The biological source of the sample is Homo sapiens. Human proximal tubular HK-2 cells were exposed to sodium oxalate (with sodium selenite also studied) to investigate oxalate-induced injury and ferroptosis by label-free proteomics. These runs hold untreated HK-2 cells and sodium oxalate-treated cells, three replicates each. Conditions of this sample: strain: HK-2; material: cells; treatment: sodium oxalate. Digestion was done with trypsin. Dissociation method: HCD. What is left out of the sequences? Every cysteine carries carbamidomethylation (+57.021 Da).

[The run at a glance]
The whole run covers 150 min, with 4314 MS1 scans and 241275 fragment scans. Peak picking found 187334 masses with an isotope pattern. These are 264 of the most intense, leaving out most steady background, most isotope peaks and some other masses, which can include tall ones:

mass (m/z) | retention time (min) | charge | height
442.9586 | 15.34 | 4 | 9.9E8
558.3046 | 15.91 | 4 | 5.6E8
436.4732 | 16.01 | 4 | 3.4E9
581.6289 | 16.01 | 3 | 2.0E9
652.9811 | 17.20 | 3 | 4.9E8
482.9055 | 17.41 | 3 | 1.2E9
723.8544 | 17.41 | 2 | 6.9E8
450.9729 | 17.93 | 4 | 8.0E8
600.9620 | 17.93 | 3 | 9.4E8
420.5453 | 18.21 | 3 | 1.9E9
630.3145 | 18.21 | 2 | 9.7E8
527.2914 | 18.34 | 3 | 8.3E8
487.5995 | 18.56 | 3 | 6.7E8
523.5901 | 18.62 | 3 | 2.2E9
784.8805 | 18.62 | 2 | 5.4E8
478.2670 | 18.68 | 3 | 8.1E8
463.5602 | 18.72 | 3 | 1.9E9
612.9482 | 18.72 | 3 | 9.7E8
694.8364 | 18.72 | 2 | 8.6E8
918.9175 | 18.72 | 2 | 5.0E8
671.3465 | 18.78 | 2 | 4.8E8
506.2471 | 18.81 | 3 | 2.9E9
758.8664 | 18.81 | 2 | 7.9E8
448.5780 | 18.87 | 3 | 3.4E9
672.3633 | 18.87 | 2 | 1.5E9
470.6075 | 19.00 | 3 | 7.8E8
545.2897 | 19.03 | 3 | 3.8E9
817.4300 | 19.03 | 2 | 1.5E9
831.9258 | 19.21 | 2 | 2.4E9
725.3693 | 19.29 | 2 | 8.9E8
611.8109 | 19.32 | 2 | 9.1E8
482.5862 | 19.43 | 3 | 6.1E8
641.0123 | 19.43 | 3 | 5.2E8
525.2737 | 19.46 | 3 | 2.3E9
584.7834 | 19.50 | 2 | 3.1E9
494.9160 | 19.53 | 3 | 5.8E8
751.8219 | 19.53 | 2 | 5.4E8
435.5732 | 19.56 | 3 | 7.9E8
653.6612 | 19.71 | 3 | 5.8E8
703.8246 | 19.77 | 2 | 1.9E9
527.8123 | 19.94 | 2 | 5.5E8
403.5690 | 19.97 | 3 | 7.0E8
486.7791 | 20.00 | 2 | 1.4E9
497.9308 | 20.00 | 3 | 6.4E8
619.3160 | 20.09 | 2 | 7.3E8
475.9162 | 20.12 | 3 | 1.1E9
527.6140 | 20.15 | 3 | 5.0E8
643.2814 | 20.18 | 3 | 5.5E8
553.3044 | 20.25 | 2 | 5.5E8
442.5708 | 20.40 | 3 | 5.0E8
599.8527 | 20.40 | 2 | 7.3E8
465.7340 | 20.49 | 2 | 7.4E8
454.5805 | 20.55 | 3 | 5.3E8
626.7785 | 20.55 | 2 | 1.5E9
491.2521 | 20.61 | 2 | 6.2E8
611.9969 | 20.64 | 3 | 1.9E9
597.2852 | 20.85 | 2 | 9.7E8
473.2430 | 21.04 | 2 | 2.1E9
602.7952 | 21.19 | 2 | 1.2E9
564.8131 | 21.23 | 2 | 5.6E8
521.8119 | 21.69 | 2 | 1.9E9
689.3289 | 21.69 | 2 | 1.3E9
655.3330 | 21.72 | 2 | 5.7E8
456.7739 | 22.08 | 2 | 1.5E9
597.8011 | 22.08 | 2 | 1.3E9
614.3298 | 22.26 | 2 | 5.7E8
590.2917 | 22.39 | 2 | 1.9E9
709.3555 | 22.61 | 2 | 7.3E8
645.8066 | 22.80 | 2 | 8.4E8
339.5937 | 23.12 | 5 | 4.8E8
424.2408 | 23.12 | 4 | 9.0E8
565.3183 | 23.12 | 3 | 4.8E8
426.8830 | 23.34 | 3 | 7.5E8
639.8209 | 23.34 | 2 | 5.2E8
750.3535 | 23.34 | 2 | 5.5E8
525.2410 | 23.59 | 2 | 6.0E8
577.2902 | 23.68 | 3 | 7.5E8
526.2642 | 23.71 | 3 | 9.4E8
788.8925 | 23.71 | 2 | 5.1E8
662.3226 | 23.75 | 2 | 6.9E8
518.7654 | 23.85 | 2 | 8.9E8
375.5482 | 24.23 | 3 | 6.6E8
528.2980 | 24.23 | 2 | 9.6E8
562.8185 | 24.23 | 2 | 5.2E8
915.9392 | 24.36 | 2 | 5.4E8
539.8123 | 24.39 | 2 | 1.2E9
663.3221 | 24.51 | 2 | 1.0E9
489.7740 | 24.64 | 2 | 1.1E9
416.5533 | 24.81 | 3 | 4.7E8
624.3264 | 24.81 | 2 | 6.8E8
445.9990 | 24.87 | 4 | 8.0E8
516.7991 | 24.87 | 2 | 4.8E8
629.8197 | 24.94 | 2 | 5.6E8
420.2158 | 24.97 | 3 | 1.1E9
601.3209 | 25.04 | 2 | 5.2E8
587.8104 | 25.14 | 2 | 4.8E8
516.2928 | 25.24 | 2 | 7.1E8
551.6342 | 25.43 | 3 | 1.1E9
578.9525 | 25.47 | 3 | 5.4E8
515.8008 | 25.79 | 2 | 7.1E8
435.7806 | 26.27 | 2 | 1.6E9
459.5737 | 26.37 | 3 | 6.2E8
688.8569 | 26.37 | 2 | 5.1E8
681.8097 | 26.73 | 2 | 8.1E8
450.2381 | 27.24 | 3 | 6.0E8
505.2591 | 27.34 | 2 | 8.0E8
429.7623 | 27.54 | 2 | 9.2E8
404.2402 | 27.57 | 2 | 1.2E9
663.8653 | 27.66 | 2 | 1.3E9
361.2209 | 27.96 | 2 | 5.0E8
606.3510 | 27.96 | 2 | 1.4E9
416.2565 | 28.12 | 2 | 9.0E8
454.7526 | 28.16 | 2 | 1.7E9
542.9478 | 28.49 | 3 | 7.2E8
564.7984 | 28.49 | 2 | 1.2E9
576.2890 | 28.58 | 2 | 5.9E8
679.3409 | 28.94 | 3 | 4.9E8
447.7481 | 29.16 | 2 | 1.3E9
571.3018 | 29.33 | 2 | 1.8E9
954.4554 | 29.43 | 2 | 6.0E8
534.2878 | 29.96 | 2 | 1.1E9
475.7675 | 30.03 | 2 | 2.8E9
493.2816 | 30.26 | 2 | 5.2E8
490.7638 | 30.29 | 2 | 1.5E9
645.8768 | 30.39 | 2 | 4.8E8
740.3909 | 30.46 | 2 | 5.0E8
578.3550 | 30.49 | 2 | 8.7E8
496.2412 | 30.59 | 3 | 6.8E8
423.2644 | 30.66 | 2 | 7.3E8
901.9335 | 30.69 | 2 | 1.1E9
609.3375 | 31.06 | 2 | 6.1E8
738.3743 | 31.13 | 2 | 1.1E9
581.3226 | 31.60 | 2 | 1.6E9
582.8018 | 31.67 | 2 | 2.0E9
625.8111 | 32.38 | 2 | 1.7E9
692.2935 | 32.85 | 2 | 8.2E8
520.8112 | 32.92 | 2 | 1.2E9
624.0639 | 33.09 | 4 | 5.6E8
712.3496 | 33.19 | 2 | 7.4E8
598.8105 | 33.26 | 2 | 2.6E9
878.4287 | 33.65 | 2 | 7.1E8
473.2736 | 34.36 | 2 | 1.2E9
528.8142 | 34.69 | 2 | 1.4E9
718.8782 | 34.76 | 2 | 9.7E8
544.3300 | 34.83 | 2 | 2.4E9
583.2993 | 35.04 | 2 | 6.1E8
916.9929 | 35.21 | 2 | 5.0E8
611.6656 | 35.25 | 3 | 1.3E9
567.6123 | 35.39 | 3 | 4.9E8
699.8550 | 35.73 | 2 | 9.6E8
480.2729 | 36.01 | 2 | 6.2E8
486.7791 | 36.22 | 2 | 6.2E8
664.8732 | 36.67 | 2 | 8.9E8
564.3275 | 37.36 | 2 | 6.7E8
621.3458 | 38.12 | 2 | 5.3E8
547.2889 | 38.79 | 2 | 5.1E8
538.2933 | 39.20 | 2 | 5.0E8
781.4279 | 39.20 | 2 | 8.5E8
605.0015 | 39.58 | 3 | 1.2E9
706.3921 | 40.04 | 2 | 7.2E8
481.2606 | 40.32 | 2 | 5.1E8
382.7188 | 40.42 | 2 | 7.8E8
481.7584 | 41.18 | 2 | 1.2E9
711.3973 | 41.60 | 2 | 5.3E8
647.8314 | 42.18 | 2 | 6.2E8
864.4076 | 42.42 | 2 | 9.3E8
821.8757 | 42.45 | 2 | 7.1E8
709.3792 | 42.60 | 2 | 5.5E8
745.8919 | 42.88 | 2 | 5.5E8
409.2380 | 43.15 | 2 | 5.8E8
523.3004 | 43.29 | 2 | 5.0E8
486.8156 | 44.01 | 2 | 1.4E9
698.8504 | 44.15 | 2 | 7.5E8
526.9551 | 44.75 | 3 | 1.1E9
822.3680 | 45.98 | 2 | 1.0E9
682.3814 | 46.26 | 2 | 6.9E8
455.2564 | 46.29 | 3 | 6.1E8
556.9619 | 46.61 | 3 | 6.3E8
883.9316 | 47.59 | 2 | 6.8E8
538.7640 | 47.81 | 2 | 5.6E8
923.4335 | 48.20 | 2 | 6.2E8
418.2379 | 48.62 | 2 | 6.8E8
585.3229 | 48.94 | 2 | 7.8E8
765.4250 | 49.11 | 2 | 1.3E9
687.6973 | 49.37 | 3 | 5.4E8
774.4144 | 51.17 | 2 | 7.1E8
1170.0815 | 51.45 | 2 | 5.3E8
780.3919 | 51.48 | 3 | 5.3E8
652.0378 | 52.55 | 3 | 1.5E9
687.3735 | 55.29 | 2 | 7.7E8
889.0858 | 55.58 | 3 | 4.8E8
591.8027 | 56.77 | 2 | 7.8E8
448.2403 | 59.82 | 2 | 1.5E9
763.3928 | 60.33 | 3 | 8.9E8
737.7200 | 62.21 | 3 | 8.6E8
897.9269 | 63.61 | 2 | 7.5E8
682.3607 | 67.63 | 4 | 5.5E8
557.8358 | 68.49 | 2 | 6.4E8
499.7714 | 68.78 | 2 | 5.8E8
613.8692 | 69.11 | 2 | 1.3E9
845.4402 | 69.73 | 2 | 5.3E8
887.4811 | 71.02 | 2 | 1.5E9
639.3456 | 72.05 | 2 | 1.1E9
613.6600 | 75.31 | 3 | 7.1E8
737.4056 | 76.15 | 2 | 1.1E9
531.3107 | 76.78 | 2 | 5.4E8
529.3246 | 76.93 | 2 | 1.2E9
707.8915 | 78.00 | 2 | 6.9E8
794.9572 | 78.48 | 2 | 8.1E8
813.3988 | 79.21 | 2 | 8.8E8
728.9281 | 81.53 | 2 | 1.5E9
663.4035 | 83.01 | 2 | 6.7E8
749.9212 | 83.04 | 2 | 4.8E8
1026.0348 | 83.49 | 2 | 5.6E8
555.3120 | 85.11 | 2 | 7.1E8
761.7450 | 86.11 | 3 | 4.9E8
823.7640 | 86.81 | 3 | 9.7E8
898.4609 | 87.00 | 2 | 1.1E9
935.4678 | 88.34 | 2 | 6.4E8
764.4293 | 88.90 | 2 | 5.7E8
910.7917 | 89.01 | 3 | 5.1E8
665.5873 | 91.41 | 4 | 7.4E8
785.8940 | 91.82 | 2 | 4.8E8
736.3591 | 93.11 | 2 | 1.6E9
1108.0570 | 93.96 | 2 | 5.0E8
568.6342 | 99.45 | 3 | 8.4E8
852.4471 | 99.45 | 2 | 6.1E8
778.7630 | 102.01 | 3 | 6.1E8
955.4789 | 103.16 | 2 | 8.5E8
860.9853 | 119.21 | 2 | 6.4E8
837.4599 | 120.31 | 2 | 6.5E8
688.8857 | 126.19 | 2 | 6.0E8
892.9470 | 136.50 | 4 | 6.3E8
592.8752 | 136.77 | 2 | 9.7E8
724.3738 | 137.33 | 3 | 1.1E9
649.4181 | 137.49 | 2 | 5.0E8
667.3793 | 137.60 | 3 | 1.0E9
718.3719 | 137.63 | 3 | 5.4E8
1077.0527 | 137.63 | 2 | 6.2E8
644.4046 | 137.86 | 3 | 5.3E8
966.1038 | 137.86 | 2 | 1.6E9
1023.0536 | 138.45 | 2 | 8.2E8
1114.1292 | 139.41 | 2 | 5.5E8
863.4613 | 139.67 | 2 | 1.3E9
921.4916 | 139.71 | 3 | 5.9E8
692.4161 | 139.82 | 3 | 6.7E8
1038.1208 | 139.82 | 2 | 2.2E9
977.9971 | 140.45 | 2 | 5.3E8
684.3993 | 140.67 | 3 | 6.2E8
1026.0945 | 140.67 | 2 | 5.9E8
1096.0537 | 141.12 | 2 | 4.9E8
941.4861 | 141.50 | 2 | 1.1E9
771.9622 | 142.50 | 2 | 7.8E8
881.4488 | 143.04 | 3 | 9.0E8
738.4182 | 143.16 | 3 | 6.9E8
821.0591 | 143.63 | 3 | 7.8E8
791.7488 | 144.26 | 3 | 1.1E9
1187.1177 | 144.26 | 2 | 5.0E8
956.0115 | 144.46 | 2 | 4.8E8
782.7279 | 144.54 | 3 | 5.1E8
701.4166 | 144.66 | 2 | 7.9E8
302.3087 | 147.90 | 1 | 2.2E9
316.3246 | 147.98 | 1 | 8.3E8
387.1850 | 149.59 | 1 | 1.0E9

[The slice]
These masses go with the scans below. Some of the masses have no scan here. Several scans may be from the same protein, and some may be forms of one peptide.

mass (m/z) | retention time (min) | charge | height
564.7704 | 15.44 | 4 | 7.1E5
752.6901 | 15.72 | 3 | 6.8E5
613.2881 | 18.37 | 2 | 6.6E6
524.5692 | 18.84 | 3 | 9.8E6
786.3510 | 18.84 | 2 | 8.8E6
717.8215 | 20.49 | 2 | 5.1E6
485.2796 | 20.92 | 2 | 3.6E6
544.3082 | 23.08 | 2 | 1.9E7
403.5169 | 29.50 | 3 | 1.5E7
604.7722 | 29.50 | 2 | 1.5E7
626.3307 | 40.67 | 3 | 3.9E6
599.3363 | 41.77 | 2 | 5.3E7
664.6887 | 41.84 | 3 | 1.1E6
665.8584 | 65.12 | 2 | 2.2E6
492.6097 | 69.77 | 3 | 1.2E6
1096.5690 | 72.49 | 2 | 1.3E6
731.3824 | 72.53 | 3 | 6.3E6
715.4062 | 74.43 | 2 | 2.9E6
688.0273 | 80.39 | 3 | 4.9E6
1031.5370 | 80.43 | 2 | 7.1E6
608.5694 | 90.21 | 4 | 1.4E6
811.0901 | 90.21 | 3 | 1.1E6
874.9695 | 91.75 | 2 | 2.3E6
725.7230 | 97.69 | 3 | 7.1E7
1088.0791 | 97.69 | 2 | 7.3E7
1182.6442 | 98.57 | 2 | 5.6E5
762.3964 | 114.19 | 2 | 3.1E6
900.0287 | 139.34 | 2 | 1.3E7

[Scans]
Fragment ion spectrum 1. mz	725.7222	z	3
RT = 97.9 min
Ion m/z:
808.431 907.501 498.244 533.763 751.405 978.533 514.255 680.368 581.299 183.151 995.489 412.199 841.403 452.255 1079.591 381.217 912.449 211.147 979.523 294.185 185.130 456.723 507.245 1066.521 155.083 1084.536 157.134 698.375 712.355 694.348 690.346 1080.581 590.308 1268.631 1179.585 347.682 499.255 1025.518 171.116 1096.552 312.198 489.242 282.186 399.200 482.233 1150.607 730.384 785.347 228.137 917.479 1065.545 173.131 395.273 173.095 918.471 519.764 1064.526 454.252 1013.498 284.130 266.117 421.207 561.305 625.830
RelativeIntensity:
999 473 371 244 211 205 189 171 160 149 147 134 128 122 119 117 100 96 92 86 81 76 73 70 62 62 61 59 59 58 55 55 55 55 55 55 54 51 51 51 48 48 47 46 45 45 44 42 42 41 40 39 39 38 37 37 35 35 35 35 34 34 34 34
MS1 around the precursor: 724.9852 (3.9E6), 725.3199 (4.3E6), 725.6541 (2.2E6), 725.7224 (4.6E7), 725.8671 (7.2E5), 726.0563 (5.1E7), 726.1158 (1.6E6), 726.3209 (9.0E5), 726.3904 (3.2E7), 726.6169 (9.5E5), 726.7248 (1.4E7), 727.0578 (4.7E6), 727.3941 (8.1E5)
Assignment: LAPITSDPTEATAVGAVEASFK
How sure: 99%
Source protein: Pyruvate kinase PKM (PKM, P14618)
Peak labels:
- 294.185: y2
- 381.217: y3
- 452.255: y4
- 581.299: y5
- 680.368: y6
- 751.405: y7
- 808.431: y8
- 907.501: y9
- 454.252: y9^2
- 978.533: y10
- 1079.591: y11
- 1150.607: y12
- 185.130: b2
- 282.186: b3
- 395.273: b4
- 698.375: b7
- 1025.518: b10
- 1096.552: b11
- 1268.631: b13
- 730.384: y15-18^2
- 1179.585: b12-18
- 157.134: a2
- 155.083: AT-18 internal
- 171.116: AV internal
- 173.095: AT internal
- 183.151: PI-28 internal
- 211.147: PI internal
- 228.137: AVG internal
- 312.198: PIT internal
- 514.255: PITSD internal

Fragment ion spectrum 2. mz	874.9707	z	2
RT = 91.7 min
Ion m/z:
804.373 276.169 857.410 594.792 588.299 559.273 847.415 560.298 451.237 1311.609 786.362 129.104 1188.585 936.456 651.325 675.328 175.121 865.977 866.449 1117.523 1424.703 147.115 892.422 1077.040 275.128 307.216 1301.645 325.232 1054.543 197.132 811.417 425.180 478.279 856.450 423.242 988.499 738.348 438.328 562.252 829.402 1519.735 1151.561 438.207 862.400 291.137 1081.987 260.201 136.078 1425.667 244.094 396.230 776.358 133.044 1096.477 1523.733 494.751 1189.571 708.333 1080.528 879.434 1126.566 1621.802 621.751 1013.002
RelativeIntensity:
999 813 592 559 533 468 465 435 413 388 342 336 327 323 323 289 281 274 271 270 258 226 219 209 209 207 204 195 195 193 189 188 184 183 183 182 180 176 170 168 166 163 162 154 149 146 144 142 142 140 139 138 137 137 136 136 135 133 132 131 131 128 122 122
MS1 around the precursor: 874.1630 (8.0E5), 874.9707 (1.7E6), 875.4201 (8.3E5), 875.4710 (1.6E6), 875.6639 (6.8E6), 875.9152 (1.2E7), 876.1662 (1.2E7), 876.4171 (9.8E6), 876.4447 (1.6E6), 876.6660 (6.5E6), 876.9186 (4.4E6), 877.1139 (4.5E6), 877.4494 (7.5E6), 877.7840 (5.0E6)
Assignment: KPVICATQMLESMIK
How sure: 75%
Source protein: Pyruvate kinase PKM (PKM, P14618), if the peptide is right
Peak labels:
- 147.115: y1
- 260.201: y2
- 1080.528: y9
- 1151.561: y10
- 1311.609: y11
- 1424.703: y12
- 1523.733: y13
- 307.216: b3-18
- 866.449: parent-17^2
- 133.044: C(cam) immonium

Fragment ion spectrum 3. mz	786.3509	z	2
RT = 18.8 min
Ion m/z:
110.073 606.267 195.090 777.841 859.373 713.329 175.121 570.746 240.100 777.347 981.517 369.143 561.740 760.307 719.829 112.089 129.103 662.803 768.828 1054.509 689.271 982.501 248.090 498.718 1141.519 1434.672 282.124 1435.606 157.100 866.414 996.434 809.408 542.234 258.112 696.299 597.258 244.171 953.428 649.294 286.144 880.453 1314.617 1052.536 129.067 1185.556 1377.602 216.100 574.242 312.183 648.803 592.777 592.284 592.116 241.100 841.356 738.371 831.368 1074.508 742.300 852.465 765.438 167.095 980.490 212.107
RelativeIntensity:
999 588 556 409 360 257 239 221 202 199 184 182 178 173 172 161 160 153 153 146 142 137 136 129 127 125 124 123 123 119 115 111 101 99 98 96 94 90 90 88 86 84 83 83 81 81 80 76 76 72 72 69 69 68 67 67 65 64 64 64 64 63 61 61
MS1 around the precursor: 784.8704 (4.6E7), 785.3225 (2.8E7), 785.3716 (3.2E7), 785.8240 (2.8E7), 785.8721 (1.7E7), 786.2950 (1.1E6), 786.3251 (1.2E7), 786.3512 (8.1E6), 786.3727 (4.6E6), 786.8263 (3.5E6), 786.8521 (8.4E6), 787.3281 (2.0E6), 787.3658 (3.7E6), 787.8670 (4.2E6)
Assignment: HGSYEDAVHSGALND
How sure: 99%
Source protein: T-complex protein 1 subunit alpha (TCP1, P17987)
Peak labels:
- 248.090: y2
- 713.329: y7
- 1377.602: y13
- 195.090: b2
- 282.124: b3
- 760.307: b7
- 859.373: b8
- 996.434: b9
- 498.718: b9^2
- 542.234: b10^2
- 570.746: b11^2
- 606.267: b12^2
- 662.803: b13^2
- 719.829: b14^2
- 696.299: y7-17
- 866.414: y9-17
- 841.356: b8-18
- 561.740: b11-18^2
- 597.258: b12-18^2
- 167.095: a2
- 831.368: a8
- 777.347: parent-18^2
- 777.841: parent-17^2
- 129.067: GA internal
- 216.100: SGA internal
- 286.144: DAV internal
- 110.073: H immonium

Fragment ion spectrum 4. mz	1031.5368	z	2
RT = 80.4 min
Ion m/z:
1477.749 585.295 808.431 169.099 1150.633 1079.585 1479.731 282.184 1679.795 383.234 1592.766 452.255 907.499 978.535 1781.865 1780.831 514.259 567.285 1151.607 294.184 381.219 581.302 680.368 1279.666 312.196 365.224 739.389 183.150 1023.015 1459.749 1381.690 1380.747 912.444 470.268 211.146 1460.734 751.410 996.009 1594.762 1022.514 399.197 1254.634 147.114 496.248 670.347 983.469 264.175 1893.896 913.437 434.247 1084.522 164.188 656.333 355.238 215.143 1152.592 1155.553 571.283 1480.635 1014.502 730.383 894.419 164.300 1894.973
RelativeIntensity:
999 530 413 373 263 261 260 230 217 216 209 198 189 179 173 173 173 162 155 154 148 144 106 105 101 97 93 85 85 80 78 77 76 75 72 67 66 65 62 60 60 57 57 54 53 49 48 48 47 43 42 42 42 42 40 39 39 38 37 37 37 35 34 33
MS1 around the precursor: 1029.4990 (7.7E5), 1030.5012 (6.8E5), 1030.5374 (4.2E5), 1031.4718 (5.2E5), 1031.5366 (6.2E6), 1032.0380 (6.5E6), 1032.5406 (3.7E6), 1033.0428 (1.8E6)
Against scan 1, the neutral mass is about 113.09 Da lighter. Recurring here: scan 1's y4, y5, y6, y7, y8, y9, y10 and y11. Moved by the same mass: that scan's b3 to 169.099 (b2 here), b4 to 282.184 (b3 here), b7 to 585.295 (b6 here), b10 to 912.444 (b9 here), b11 to 983.469 (b10 here).
Assignment: APITSDPTEATAVGAVEASFK
How sure: 99%
Source protein: Pyruvate kinase PKM (PKM, P14618)
Peak labels:
- 147.114: y1
- 294.184: y2
- 381.219: y3
- 452.255: y4
- 581.302: y5
- 680.368: y6
- 751.410: y7
- 808.431: y8
- 907.499: y9
- 978.535: y10
- 1079.585: y11
- 1150.633: y12
- 1279.666: y13
- 1477.749: y15
- 739.389: y15^2
- 1592.766: y16
- 996.009: y20^2
- 169.099: b2
- 282.184: b3
- 383.234: b4
- 470.268: b5
- 585.295: b6
- 912.444: b9
- 983.469: b10
- 1084.522: b11
- 1155.553: b12
- 1254.634: b13
- 434.247: y4-18
- 1459.749: y15-18
- 1460.734: y15-17
- 730.383: y15-18^2
- 264.175: b3-18
- 365.224: b4-18
- 567.285: b6-18
- 894.419: b9-18
- 355.238: a4
- 1022.514: parent-18^2
- 1023.015: parent-17^2
- 183.150: PI-28 internal
- 211.146: PI internal
- 215.143: IT internal
- 312.196: PIT internal
- 514.259: PITSD internal

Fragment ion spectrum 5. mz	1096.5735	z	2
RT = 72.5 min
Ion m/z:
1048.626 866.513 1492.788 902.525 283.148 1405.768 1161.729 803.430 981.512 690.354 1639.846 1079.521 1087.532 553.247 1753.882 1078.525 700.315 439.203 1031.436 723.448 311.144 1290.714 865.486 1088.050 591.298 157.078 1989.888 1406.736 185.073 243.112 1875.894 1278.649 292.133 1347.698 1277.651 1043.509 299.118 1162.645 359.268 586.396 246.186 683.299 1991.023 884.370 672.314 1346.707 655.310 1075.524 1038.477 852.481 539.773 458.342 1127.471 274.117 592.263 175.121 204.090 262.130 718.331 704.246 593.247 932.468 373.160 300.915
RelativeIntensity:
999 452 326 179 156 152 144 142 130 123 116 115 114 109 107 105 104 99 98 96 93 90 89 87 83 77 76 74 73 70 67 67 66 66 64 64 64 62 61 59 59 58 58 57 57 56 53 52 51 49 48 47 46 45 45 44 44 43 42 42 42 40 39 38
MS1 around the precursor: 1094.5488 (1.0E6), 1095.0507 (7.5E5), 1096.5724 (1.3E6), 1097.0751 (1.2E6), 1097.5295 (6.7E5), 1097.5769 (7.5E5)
Assignment: FYQNFSDEIPVEHQVLVK
How sure: 99%
Source protein: Secretory carrier-associated membrane protein 4 (SCAMP4, Q969E2)
Peak labels:
- 246.186: y2
- 359.268: y3
- 458.342: y4
- 586.396: y5
- 723.448: y6
- 852.481: y7
- 1048.626: y9
- 1161.729: y10
- 1405.768: y12
- 1492.788: y13
- 1639.846: y14
- 1753.882: y15
- 311.144: b2
- 439.203: b3
- 553.247: b4
- 700.315: b5
- 1031.436: b8
- 932.468: y16-18^2
- 683.299: b5-17
- 884.370: b7-18
- 1127.471: b9-17
- 283.148: a2
- 672.314: a5
- 1087.532: parent-18^2
- 1088.050: parent-17^2
- 243.112: QN internal
- 292.133: YQ internal

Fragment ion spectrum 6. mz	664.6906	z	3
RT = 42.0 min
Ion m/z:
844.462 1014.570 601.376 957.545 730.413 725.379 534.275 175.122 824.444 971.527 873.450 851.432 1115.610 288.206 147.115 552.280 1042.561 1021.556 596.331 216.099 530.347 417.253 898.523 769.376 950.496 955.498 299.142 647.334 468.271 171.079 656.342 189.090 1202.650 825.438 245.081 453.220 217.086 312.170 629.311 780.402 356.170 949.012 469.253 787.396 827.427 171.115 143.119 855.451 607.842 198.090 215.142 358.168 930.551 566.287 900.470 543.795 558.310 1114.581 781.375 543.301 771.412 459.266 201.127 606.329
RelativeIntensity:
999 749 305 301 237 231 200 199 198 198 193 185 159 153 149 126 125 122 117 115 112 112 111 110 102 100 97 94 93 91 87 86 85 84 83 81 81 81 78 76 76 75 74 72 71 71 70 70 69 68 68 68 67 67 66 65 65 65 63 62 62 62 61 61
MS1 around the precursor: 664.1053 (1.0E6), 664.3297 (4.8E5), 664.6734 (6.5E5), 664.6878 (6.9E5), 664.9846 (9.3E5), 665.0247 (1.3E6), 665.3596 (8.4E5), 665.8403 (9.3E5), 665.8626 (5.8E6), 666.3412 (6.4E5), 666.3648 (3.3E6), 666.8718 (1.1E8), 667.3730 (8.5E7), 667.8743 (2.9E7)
Assignment: MAQHLQAAVAFVEQGHVR
How sure: 90%
Source protein: U3 small nucleolar ribonucleoprotein protein IMP3 (IMP3, Q9NV31)
Peak labels:
- 175.122: y1
- 468.271: y4
- 596.331: y5
- 725.379: y6
- 824.444: y7
- 971.527: y8
- 1042.561: y9
- 780.402: b7
- 851.432: b8
- 950.496: b9
- 1021.556: b10
- 900.470: b17-18^2

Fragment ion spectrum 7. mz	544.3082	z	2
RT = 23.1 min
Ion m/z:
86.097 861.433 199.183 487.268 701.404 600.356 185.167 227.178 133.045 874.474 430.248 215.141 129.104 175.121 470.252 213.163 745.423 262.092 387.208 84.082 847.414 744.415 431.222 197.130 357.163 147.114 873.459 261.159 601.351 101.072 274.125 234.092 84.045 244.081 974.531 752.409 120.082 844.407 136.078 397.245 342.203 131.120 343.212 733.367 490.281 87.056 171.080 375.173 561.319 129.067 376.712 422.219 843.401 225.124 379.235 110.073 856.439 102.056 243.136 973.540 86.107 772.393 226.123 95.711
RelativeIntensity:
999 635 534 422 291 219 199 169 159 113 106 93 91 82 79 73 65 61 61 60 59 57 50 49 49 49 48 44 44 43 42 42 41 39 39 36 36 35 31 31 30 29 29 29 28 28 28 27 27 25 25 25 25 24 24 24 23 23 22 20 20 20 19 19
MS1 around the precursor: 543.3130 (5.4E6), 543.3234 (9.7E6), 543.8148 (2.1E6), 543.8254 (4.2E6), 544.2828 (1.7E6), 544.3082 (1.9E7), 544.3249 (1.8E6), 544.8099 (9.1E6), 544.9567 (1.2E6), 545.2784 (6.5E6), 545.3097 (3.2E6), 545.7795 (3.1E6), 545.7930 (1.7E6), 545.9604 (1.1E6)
Assignment: IICTIGPASR
How sure: 99%
Source protein: Pyruvate kinase PKM (PKM, P14618)
Peak labels:
- 175.121: y1
- 430.248: y4
- 487.268: y5
- 600.356: y6
- 701.404: y7
- 861.433: y8
- 431.222: y8^2
- 974.531: y9
- 227.178: b2
- 387.208: b3
- 601.351: b5
- 342.203: y7-18^2
- 844.407: y8-17
- 422.219: y8-18^2
- 470.252: b4-18
- 199.183: a2
- 197.130: TI-18 internal
- 215.141: TI internal
- 226.123: GPA internal
- 274.125: IC internal
- 357.163: ICT-18 internal
- 375.173: ICT internal
- 86.097: L/I immonium
- 133.045: C(cam) immonium

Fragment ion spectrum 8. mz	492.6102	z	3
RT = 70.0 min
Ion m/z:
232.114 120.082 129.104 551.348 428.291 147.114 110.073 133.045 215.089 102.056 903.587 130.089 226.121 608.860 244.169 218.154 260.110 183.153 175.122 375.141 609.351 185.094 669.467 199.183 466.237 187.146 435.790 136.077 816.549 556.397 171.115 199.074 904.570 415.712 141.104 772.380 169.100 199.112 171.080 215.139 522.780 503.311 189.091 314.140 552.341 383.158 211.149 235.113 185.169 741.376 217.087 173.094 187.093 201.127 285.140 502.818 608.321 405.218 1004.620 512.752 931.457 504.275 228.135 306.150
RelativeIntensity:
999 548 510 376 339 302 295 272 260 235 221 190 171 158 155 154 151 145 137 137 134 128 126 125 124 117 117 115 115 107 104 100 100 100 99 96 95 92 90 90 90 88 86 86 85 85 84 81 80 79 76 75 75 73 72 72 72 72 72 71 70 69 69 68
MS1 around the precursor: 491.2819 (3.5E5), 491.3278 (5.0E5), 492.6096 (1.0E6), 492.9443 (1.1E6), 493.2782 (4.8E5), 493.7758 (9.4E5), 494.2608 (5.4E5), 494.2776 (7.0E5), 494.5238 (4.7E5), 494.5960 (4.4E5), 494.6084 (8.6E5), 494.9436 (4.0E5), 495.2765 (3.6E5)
Assignment: CVDPTSFLKPIAK
How sure: 99%
Source protein: Small subunit processome component 20 homolog (UTP20, O75691)
Peak labels:
- 147.114: y1
- 218.154: y2
- 428.291: y4
- 556.397: y5
- 669.467: y6
- 816.549: y7
- 903.587: y8
- 1004.620: y9
- 502.818: y9^2
- 551.348: y10^2
- 608.860: y11^2
- 260.110: b2
- 375.141: b3
- 129.104: y1-18
- 130.089: y1-17
- 201.127: y2-17
- 133.045: a1
- 232.114: a2
- 314.140: DPT internal
- 120.082: F immonium

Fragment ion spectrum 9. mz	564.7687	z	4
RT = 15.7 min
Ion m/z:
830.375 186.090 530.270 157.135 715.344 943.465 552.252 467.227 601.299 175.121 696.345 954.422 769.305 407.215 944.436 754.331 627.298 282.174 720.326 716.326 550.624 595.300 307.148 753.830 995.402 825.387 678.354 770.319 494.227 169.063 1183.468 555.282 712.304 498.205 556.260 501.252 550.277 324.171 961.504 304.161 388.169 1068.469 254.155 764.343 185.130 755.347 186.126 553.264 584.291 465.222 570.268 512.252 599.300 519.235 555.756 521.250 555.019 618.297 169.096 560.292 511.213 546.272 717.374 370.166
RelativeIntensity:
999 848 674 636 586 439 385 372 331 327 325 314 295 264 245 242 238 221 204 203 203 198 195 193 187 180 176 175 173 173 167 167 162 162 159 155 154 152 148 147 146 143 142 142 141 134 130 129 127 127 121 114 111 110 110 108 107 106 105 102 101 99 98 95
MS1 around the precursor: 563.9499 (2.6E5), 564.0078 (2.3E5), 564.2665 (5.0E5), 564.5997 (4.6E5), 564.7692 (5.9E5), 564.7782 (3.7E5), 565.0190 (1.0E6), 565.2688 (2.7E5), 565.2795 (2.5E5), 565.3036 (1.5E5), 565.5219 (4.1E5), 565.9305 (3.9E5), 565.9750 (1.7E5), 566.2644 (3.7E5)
Assignment: SYHITQSGENGKEETQYER
How sure: 99%
Source protein: Membrane-bound glycerophospholipid O-acyltransferase 2 (MBOAT2, Q6ZWT7)
Peak labels:
- 175.121: y1
- 304.161: y2
- 467.227: y3
- 696.345: y5
- 825.387: y6
- 954.422: y7
- 570.268: y9^2
- 627.298: y10^2
- 720.326: y12^2
- 552.252: y14^3
- 388.169: b3
- 501.252: b4
- 716.326: b13^2
- 618.297: y10-18^2
- 584.291: b5-18

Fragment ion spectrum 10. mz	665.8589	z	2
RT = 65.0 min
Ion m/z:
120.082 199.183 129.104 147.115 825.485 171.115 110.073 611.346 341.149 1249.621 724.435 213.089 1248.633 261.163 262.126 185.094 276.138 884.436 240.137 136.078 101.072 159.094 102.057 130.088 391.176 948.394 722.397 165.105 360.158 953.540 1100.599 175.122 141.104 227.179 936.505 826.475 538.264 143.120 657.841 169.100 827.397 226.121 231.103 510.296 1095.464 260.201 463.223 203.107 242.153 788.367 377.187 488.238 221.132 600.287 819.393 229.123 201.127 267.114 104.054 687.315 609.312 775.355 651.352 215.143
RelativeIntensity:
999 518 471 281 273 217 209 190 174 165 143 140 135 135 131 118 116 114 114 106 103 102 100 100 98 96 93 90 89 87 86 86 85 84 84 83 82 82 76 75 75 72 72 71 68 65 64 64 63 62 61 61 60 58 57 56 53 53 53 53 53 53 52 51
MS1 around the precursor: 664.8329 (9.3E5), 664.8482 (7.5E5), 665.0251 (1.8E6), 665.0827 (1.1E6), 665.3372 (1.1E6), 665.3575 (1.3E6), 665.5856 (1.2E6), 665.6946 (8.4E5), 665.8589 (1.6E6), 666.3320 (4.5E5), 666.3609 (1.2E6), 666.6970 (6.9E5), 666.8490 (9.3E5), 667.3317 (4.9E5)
Assignment: ETFQTITSYIK
How sure: 99%
Source protein: Small subunit processome component 20 homolog (UTP20, O75691)
Peak labels:
- 147.115: y1
- 260.201: y2
- 510.296: y4
- 611.346: y5
- 724.435: y6
- 825.485: y7
- 953.540: y8
- 1100.599: y9
- 231.103: b2
- 129.104: y1-18
- 130.088: y1-17
- 936.505: y8-17
- 213.089: b2-18
- 360.158: b3-18
- 102.057: a1
- 203.107: a2
- 377.187: TFQ internal
- 101.072: Q immonium
- 120.082: F immonium
- 136.078: Y immonium

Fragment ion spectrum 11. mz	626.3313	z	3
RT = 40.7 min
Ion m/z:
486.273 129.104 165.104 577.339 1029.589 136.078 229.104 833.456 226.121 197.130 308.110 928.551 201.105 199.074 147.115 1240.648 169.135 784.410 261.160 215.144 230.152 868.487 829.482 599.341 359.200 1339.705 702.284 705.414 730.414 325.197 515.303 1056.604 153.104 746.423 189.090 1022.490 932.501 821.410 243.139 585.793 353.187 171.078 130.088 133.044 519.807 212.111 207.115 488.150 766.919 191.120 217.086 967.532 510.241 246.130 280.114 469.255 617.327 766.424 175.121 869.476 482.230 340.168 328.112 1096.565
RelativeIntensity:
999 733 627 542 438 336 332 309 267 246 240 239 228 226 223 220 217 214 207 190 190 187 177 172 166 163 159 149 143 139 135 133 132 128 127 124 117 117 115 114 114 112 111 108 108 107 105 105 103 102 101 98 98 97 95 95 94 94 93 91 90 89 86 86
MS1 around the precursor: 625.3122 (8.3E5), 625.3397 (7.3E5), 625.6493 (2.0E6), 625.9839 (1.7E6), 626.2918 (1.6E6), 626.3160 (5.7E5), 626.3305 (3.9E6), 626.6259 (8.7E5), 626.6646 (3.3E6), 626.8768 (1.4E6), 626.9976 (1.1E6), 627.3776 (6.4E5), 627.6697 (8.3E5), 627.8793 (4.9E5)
Assignment: ESECITKPVSFLPQNK
How sure: 99%
Source protein: Small subunit processome component 20 homolog (UTP20, O75691)
Peak labels:
- 147.115: y1
- 261.160: y2
- 486.273: y4
- 599.341: y5
- 746.423: y6
- 833.456: y7
- 1029.589: y9
- 515.303: y9^2
- 766.424: y13^2
- 217.086: b2
- 129.104: y1-18
- 130.088: y1-17
- 469.255: y4-17
- 199.074: b2-18
- 328.112: b3-18
- 488.150: b4-18
- 702.284: b6-18
- 189.090: a2
- 340.168: PQN internal
- 133.044: C(cam) immonium
- 766.919: y13^2 isotope

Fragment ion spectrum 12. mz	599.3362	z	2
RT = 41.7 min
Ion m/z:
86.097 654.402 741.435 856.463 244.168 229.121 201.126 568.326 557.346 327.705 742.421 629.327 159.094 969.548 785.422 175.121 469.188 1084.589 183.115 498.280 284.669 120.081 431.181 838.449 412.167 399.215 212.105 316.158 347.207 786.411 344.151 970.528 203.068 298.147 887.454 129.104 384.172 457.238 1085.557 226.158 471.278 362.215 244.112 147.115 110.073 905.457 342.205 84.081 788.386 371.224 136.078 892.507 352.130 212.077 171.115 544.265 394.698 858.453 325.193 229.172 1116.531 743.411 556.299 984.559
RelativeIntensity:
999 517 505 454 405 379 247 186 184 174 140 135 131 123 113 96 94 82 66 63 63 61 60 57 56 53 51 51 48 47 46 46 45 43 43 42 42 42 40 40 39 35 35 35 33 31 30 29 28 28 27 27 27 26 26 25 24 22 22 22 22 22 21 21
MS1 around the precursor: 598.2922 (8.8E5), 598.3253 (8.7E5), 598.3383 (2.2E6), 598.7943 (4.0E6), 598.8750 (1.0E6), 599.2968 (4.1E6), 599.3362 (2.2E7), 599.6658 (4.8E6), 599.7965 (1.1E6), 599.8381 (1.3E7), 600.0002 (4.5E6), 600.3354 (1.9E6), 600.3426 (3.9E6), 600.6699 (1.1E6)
Assignment: LDIDSPPITAR
How sure: 99%
Source protein: Pyruvate kinase PKM (PKM, P14618)
Peak labels:
- 175.121: y1
- 347.207: y3
- 557.346: y5
- 654.402: y6
- 327.705: y6^2
- 741.435: y7
- 371.224: y7^2
- 856.463: y8
- 969.548: y9
- 229.121: b2
- 342.205: b3
- 457.238: b4
- 544.265: b5
- 362.215: y7-18^2
- 838.449: y8-18
- 201.126: a2
- 203.068: DS internal
- 344.151: DID internal
- 431.181: DIDS internal
- 86.097: L/I immonium

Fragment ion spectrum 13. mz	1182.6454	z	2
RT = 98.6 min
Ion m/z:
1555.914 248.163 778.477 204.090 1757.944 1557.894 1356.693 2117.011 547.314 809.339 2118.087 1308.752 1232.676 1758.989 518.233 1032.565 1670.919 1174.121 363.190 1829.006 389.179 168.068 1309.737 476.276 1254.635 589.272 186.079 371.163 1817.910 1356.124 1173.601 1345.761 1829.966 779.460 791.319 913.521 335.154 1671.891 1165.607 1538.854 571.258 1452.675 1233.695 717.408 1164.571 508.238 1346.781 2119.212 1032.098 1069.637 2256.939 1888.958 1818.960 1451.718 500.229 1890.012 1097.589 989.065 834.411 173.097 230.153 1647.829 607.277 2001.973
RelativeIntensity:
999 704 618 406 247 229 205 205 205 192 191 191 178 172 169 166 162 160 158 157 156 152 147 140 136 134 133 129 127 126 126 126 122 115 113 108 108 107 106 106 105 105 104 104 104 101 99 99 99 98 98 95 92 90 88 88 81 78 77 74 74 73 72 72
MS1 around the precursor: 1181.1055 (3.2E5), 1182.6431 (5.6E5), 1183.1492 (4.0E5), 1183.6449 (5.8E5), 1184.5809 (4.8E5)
Assignment: ATESFASDPILYRPVAVALDTK
How sure: 99%
Source protein: Pyruvate kinase PKM (PKM, P14618)
Peak labels:
- 248.163: y2
- 363.190: y3
- 476.276: y4
- 547.314: y5
- 717.408: y7
- 913.521: y9
- 1069.637: y10
- 1232.676: y11
- 1345.761: y12
- 1555.914: y14
- 778.477: y14^2
- 1670.919: y15
- 1829.006: y17
- 607.277: b6
- 809.339: b8
- 1451.718: b13
- 1647.829: b15
- 1817.910: b17
- 1888.958: b18
- 230.153: y2-18
- 371.163: b4-18
- 518.233: b5-18
- 589.272: b6-18
- 791.319: b8-18
- 1173.601: parent-18^2
- 1174.121: parent-17^2

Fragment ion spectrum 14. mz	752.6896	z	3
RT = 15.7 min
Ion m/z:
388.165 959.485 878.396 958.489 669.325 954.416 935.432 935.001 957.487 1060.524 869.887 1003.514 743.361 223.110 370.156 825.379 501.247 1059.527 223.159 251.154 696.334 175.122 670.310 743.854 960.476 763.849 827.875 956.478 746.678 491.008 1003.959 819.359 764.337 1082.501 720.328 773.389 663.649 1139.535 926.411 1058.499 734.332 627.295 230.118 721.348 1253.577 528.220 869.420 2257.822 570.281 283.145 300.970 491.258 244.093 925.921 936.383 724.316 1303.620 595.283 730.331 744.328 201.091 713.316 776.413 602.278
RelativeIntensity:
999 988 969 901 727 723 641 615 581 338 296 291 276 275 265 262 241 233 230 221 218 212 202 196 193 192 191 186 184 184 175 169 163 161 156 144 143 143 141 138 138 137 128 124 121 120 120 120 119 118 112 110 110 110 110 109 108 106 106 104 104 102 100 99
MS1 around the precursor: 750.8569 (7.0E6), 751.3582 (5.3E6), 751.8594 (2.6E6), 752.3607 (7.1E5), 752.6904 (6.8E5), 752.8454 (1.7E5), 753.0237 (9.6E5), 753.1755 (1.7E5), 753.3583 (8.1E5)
Same neutral mass as scan 9, at another charge and at about the same time. The peaks in common include scan 9's b4, y1, y5, y6, y7, y9^2, y10^2 and y12^2.
Assignment: SYHITQSGENGKEETQYER
How sure: 99%
Source protein: Membrane-bound glycerophospholipid O-acyltransferase 2 (MBOAT2, Q6ZWT7)
Peak labels:
- 175.122: y1
- 595.283: y4
- 696.334: y5
- 825.379: y6
- 954.416: y7
- 1082.501: y8
- 1139.535: y9
- 570.281: y9^2
- 1253.577: y10
- 627.295: y10^2
- 720.328: y12^2
- 763.849: y13^2
- 827.875: y14^2
- 878.396: y15^2
- 388.165: b3
- 501.247: b4
- 819.359: y14-17^2
- 869.887: y15-17^2
- 925.921: y16-18^2
- 926.411: y16-17^2
- 370.156: b3-18
- 713.316: b6-17
- 223.110: a2
- 746.678: parent-18^3

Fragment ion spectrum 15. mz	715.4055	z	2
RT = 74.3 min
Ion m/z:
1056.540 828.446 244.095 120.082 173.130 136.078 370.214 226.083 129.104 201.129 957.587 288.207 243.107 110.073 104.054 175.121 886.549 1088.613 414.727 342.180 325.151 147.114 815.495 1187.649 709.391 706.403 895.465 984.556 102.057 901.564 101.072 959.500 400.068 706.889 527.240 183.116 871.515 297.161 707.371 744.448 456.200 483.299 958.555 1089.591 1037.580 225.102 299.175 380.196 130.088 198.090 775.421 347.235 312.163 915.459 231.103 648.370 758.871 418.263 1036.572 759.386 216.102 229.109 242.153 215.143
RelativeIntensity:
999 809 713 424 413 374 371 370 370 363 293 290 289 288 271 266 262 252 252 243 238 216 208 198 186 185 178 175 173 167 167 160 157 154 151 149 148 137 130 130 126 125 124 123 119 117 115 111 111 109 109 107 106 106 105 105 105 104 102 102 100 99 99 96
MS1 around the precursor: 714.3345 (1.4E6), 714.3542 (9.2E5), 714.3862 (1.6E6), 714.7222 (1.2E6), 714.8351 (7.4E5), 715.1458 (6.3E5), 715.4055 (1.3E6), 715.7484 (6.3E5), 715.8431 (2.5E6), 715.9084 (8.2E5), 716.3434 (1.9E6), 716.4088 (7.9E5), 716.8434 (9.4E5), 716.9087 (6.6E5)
Assignment: QNVMAAASIANIVK
How sure: 99%
Source protein: T-complex protein 1 subunit alpha (TCP1, P17987)
Peak labels:
- 147.114: y1
- 744.448: y7
- 815.495: y8
- 886.549: y9
- 957.587: y10
- 1088.613: y11
- 243.107: b2
- 342.180: b3
- 129.104: y1-18
- 130.088: y1-17
- 225.102: b2-18
- 226.083: b2-17
- 325.151: b3-17
- 456.200: b4-17
- 101.072: a1
- 706.403: parent-18^2
- 706.889: parent-17^2
- 299.175: IAN internal
- 104.054: M immonium

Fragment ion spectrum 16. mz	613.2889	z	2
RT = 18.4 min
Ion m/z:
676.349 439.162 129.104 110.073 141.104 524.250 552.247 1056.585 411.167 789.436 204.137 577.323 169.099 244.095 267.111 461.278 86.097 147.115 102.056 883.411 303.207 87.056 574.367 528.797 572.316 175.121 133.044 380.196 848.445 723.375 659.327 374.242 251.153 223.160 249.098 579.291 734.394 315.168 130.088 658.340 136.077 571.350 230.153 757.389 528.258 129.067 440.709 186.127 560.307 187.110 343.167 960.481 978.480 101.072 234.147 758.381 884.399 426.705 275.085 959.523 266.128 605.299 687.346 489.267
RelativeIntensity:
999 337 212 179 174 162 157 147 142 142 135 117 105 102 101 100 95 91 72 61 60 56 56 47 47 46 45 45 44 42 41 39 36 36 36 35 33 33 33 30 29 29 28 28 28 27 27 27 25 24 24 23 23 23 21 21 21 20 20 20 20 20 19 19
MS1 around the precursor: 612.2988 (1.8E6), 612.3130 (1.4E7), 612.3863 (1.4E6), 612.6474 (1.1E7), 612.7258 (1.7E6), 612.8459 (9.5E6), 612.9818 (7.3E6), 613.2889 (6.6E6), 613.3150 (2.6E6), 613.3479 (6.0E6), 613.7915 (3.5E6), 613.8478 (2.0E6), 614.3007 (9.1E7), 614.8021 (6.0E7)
Assignment: AGDVCYADVQK
How sure: 90%
Source protein: Serine/arginine-rich splicing factor 9 (SRSF9, Q13242)
Peak labels:
- 147.115: y1
- 374.242: y3
- 489.267: y4
- 560.307: y5
- 723.375: y6
- 883.411: y7
- 129.067: b2
- 244.095: b3
- 343.167: b4
- 129.104: y1-18
- 130.088: y1-17
- 101.072: a2
- 315.168: a4
- 133.044: C(cam) immonium
- 136.077: Y immonium

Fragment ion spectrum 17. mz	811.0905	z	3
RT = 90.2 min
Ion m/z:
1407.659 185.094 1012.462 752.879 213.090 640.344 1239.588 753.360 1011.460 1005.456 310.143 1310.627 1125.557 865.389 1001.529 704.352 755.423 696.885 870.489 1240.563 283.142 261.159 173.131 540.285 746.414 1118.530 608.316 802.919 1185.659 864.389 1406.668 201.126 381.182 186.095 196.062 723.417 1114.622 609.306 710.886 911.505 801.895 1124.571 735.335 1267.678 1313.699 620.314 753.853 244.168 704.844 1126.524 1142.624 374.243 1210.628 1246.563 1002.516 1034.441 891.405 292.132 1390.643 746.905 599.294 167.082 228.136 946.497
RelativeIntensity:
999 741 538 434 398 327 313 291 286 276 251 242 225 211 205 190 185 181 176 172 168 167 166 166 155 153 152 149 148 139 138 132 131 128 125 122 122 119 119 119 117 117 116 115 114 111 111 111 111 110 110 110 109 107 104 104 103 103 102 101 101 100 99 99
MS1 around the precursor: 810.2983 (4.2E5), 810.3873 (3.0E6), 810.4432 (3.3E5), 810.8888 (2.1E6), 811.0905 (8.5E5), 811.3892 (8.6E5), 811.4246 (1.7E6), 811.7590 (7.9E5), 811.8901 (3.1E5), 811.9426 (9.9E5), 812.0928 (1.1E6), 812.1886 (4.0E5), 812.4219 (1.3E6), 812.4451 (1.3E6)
Assignment: LRPNLEFMLAQLNYEHETGR
How sure: 90%
Source protein: Small subunit processome component 20 homolog (UTP20, O75691)
Peak labels:
- 599.294: y5
- 891.405: y7
- 1005.456: y8
- 1118.530: y9
- 1246.563: y10
- 723.417: b6
- 870.489: b7
- 1001.529: b8
- 1114.622: b9
- 1185.659: b10
- 1313.699: b11
Likely interfering peptide: DPPANLFEDMDLNK (2+, m/z 809.89): b2 213.090, y2 261.159, b3 310.143, y3 374.243, b4 381.182, y5 620.314, y6 735.335, y12 1406.668

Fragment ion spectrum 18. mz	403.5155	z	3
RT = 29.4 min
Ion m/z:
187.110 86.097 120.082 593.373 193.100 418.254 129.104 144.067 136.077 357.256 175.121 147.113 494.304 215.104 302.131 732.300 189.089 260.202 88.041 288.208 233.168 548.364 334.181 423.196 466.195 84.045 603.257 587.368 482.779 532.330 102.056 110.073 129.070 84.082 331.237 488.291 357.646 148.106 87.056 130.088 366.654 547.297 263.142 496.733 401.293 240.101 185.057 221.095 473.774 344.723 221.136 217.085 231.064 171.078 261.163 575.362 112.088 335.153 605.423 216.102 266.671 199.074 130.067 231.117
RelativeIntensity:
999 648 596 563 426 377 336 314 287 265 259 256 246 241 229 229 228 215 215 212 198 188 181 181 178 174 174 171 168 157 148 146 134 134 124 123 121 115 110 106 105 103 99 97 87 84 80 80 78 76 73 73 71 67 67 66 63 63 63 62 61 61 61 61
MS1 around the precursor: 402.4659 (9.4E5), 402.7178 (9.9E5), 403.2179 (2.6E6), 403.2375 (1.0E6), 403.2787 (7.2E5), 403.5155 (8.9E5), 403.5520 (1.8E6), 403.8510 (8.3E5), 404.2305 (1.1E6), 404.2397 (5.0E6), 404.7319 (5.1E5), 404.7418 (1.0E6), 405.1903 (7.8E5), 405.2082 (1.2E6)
Assignment: DTFLEHMCR
How sure: 99%
Source protein: Pyruvate kinase PKM (PKM, P14618)
Peak labels:
- 175.121: y1
- 335.153: y2
- 466.195: y3
- 603.257: y4
- 302.131: y4^2
- 732.300: y5
- 366.654: y5^2
- 423.196: y6^2
- 496.733: y7^2
- 217.085: b2
- 357.646: y5-18^2
- 199.074: b2-18
- 88.041: a1
- 189.089: a2
- 84.045: E-18 immonium
- 86.097: L/I immonium
- 102.056: E immonium
- 110.073: H immonium
- 112.088: R-17 immonium
- 120.082: F immonium

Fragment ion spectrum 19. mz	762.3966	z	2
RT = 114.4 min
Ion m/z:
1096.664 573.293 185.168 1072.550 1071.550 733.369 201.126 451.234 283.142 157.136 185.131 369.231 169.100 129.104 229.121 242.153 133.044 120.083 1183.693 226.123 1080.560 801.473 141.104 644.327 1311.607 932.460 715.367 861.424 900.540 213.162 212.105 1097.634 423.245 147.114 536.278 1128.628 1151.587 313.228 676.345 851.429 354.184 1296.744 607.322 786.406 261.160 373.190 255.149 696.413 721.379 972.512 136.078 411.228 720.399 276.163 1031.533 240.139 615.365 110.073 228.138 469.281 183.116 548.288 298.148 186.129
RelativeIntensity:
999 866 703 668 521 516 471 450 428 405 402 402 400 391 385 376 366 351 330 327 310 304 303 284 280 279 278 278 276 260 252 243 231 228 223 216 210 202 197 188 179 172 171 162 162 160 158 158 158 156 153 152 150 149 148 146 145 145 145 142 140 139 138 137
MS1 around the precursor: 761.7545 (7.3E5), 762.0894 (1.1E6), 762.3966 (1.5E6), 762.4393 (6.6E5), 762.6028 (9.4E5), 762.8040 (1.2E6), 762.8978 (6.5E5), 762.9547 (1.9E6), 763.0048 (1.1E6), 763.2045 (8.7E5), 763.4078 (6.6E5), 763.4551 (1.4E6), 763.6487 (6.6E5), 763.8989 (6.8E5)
Assignment: VICATQMLESMIK
How sure: 90%
Source protein: Pyruvate kinase PKM (PKM, P14618)
Peak labels:
- 147.114: y1
- 607.322: y5
- 720.399: y6
- 851.429: y7
- 1080.560: y9
- 1151.587: y10
- 1311.607: y11
- 213.162: b2
- 373.190: b3
- 129.104: y1-18
- 185.168: a2
- 133.044: C(cam) immonium

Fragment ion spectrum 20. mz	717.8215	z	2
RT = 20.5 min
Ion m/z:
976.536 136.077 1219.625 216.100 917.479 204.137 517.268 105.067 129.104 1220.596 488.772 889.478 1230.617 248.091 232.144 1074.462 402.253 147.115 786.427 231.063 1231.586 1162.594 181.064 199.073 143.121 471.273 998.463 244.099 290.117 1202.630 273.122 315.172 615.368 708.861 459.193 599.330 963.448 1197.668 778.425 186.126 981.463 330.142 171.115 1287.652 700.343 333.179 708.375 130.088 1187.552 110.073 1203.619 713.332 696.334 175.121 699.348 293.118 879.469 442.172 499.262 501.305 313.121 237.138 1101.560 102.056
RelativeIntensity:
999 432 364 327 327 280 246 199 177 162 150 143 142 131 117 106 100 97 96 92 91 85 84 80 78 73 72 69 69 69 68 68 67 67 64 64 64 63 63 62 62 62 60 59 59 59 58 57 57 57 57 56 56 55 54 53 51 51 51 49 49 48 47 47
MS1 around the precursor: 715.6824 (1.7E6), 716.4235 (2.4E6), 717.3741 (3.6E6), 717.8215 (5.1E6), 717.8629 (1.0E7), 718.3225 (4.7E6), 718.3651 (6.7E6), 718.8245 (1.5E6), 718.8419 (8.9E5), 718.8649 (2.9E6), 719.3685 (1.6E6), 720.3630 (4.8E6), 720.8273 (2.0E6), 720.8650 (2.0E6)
Assignment: GSYEDAVHSGALND
How sure: 70%
Source protein: T-complex protein 1 subunit alpha (TCP1, P17987), if the peptide is right
Peak labels:
- 248.091: y2
- 713.332: y7
- 998.463: y10
- 1074.462: b11
- 1187.552: b12
- 231.063: y2-17
- 290.117: b3-18
- 102.056: E immonium
- 110.073: H immonium
- 136.077: Y immonium

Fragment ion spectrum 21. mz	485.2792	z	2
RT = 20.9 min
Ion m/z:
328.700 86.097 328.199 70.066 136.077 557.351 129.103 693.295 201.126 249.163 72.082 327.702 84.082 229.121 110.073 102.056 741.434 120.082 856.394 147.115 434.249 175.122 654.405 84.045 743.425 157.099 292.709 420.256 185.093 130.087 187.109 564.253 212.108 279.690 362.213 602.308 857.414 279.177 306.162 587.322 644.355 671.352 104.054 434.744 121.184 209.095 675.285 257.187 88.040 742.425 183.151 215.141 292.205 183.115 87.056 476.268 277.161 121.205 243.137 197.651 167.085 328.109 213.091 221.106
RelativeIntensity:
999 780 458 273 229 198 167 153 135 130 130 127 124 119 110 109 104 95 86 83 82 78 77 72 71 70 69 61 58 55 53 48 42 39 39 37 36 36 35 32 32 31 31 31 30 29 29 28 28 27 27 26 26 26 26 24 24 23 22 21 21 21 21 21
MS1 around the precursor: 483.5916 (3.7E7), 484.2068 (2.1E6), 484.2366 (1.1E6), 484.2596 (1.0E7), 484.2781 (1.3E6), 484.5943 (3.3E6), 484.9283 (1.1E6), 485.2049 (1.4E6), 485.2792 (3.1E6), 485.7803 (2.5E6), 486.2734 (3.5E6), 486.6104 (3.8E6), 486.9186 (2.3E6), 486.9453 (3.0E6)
Compared with scan 12, this peptide measures about 228.11 Da lighter. Recurring here: that scan's b2, y1, y5, y6, y6^2 and y7.
Assignment: IDSPPITAR
How sure: 95%
Source protein: Pyruvate kinase PKM (PKM, P14618)
Peak labels:
- 175.122: y1
- 557.351: y5
- 279.177: y5^2
- 654.405: y6
- 327.702: y6^2
- 741.434: y7
- 229.121: b2
- 362.213: y7-18^2
- 201.126: a2
- 476.268: parent-18^2
- 70.066: P immonium
- 86.097: L/I immonium
- 88.040: D immonium

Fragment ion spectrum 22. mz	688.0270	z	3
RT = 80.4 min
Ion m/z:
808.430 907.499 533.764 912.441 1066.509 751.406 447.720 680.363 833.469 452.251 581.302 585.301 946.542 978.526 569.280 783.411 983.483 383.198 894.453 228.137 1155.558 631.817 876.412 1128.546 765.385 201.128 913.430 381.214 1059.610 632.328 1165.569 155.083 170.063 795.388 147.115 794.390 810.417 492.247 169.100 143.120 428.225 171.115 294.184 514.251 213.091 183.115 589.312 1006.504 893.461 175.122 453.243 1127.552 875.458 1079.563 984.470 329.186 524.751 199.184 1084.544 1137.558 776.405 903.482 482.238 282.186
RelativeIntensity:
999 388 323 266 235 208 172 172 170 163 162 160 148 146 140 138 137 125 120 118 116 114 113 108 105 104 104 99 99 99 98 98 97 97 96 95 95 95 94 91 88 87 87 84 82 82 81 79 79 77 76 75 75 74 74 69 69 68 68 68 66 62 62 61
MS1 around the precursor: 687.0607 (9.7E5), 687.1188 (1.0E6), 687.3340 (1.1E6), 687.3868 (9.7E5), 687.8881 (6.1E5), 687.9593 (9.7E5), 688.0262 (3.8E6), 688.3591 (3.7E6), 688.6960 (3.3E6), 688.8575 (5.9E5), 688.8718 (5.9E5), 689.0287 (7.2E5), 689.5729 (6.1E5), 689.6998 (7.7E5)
Same neutral mass as scan 4, in a different charge state and at about the same time. Recurring here: scan 4's y4, y5, y6, y7, y8, y9, y10 and y11.
Assignment: APITSDPTEATAVGAVEASFK
How sure: 99%
Source protein: Pyruvate kinase PKM (PKM, P14618)
Peak labels:
- 147.115: y1
- 294.184: y2
- 381.214: y3
- 452.251: y4
- 581.302: y5
- 680.363: y6
- 751.406: y7
- 808.430: y8
- 907.499: y9
- 978.526: y10
- 1079.563: y11
- 169.100: b2
- 282.186: b3
- 585.301: b6
- 783.411: b8
- 912.441: b9
- 983.483: b10
- 1084.544: b11
- 1155.558: b12
- 631.817: y13-17^2
- 765.385: b8-18
- 1066.509: b11-18
- 1137.558: b12-18
- 143.120: AV-28 internal
- 171.115: AV internal
- 213.091: DP internal
- 228.137: AVG internal
- 329.186: TAVG internal

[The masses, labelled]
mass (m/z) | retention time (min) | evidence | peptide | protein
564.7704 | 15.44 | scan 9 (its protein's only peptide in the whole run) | SYHITQSGENGKEETQYER | MBOAT2 (rests on one peptide)
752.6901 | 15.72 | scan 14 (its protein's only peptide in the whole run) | SYHITQSGENGKEETQYER | MBOAT2 (rests on one peptide)
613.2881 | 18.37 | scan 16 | AGDVCYADVQK | SRSF9
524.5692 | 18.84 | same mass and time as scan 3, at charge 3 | HGSYEDAVHSGALND | TCP1
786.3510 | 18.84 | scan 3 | HGSYEDAVHSGALND | TCP1
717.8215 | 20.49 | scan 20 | GSYEDAVHSGALND (uncertain) | TCP1, if the peptide is right
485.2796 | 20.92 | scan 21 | IDSPPITAR | PKM
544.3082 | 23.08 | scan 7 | IICTIGPASR | PKM
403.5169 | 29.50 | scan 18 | DTFLEHMCR | PKM
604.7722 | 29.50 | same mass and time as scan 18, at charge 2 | DTFLEHMCR | PKM
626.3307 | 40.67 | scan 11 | ESECITKPVSFLPQNK | UTP20
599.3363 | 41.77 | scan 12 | LDIDSPPITAR | PKM
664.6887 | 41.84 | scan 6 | MAQHLQAAVAFVEQGHVR | IMP3
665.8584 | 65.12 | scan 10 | ETFQTITSYIK | UTP20
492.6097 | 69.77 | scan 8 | CVDPTSFLKPIAK | UTP20
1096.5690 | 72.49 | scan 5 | FYQNFSDEIPVEHQVLVK | SCAMP4
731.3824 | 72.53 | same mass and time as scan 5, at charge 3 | FYQNFSDEIPVEHQVLVK | SCAMP4
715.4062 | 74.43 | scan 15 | QNVMAAASIANIVK | TCP1
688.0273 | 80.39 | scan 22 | APITSDPTEATAVGAVEASFK | PKM
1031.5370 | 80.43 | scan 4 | APITSDPTEATAVGAVEASFK | PKM
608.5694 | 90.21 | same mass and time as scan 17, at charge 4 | LRPNLEFMLAQLNYEHETGR | UTP20
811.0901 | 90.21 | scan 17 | LRPNLEFMLAQLNYEHETGR | UTP20
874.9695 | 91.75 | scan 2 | KPVICATQMLESMIK (uncertain) | PKM, if the peptide is right
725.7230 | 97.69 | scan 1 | LAPITSDPTEATAVGAVEASFK | PKM
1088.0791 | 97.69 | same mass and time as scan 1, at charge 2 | LAPITSDPTEATAVGAVEASFK | PKM
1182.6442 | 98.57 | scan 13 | ATESFASDPILYRPVAVALDTK | PKM
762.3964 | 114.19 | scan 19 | VICATQMLESMIK | PKM
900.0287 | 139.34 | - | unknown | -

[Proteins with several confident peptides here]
- Scans 1, 4, 7, 12, 13, 18, 19, 21 and 22: 8 peptides of Pyruvate kinase PKM (PKM, P14618). These scans cover residues 24-43, 47-56, 94-115, 324-336 and 401-422 of its 531 residues. Scan 2 may belong here too.
- Scans 3 and 15: 2 peptides of T-complex protein 1 subunit alpha (TCP1, P17987). These scans cover residues 20-33 and 542-556 of its 556 residues. Scan 20 may belong here too.
- Scans 8, 10, 11 and 17: 4 peptides of Small subunit processome component 20 homolog (UTP20, O75691). These scans cover residues 1384-1396, 1451-1461, 1754-1769 and 2281-2300 of its 2785 residues.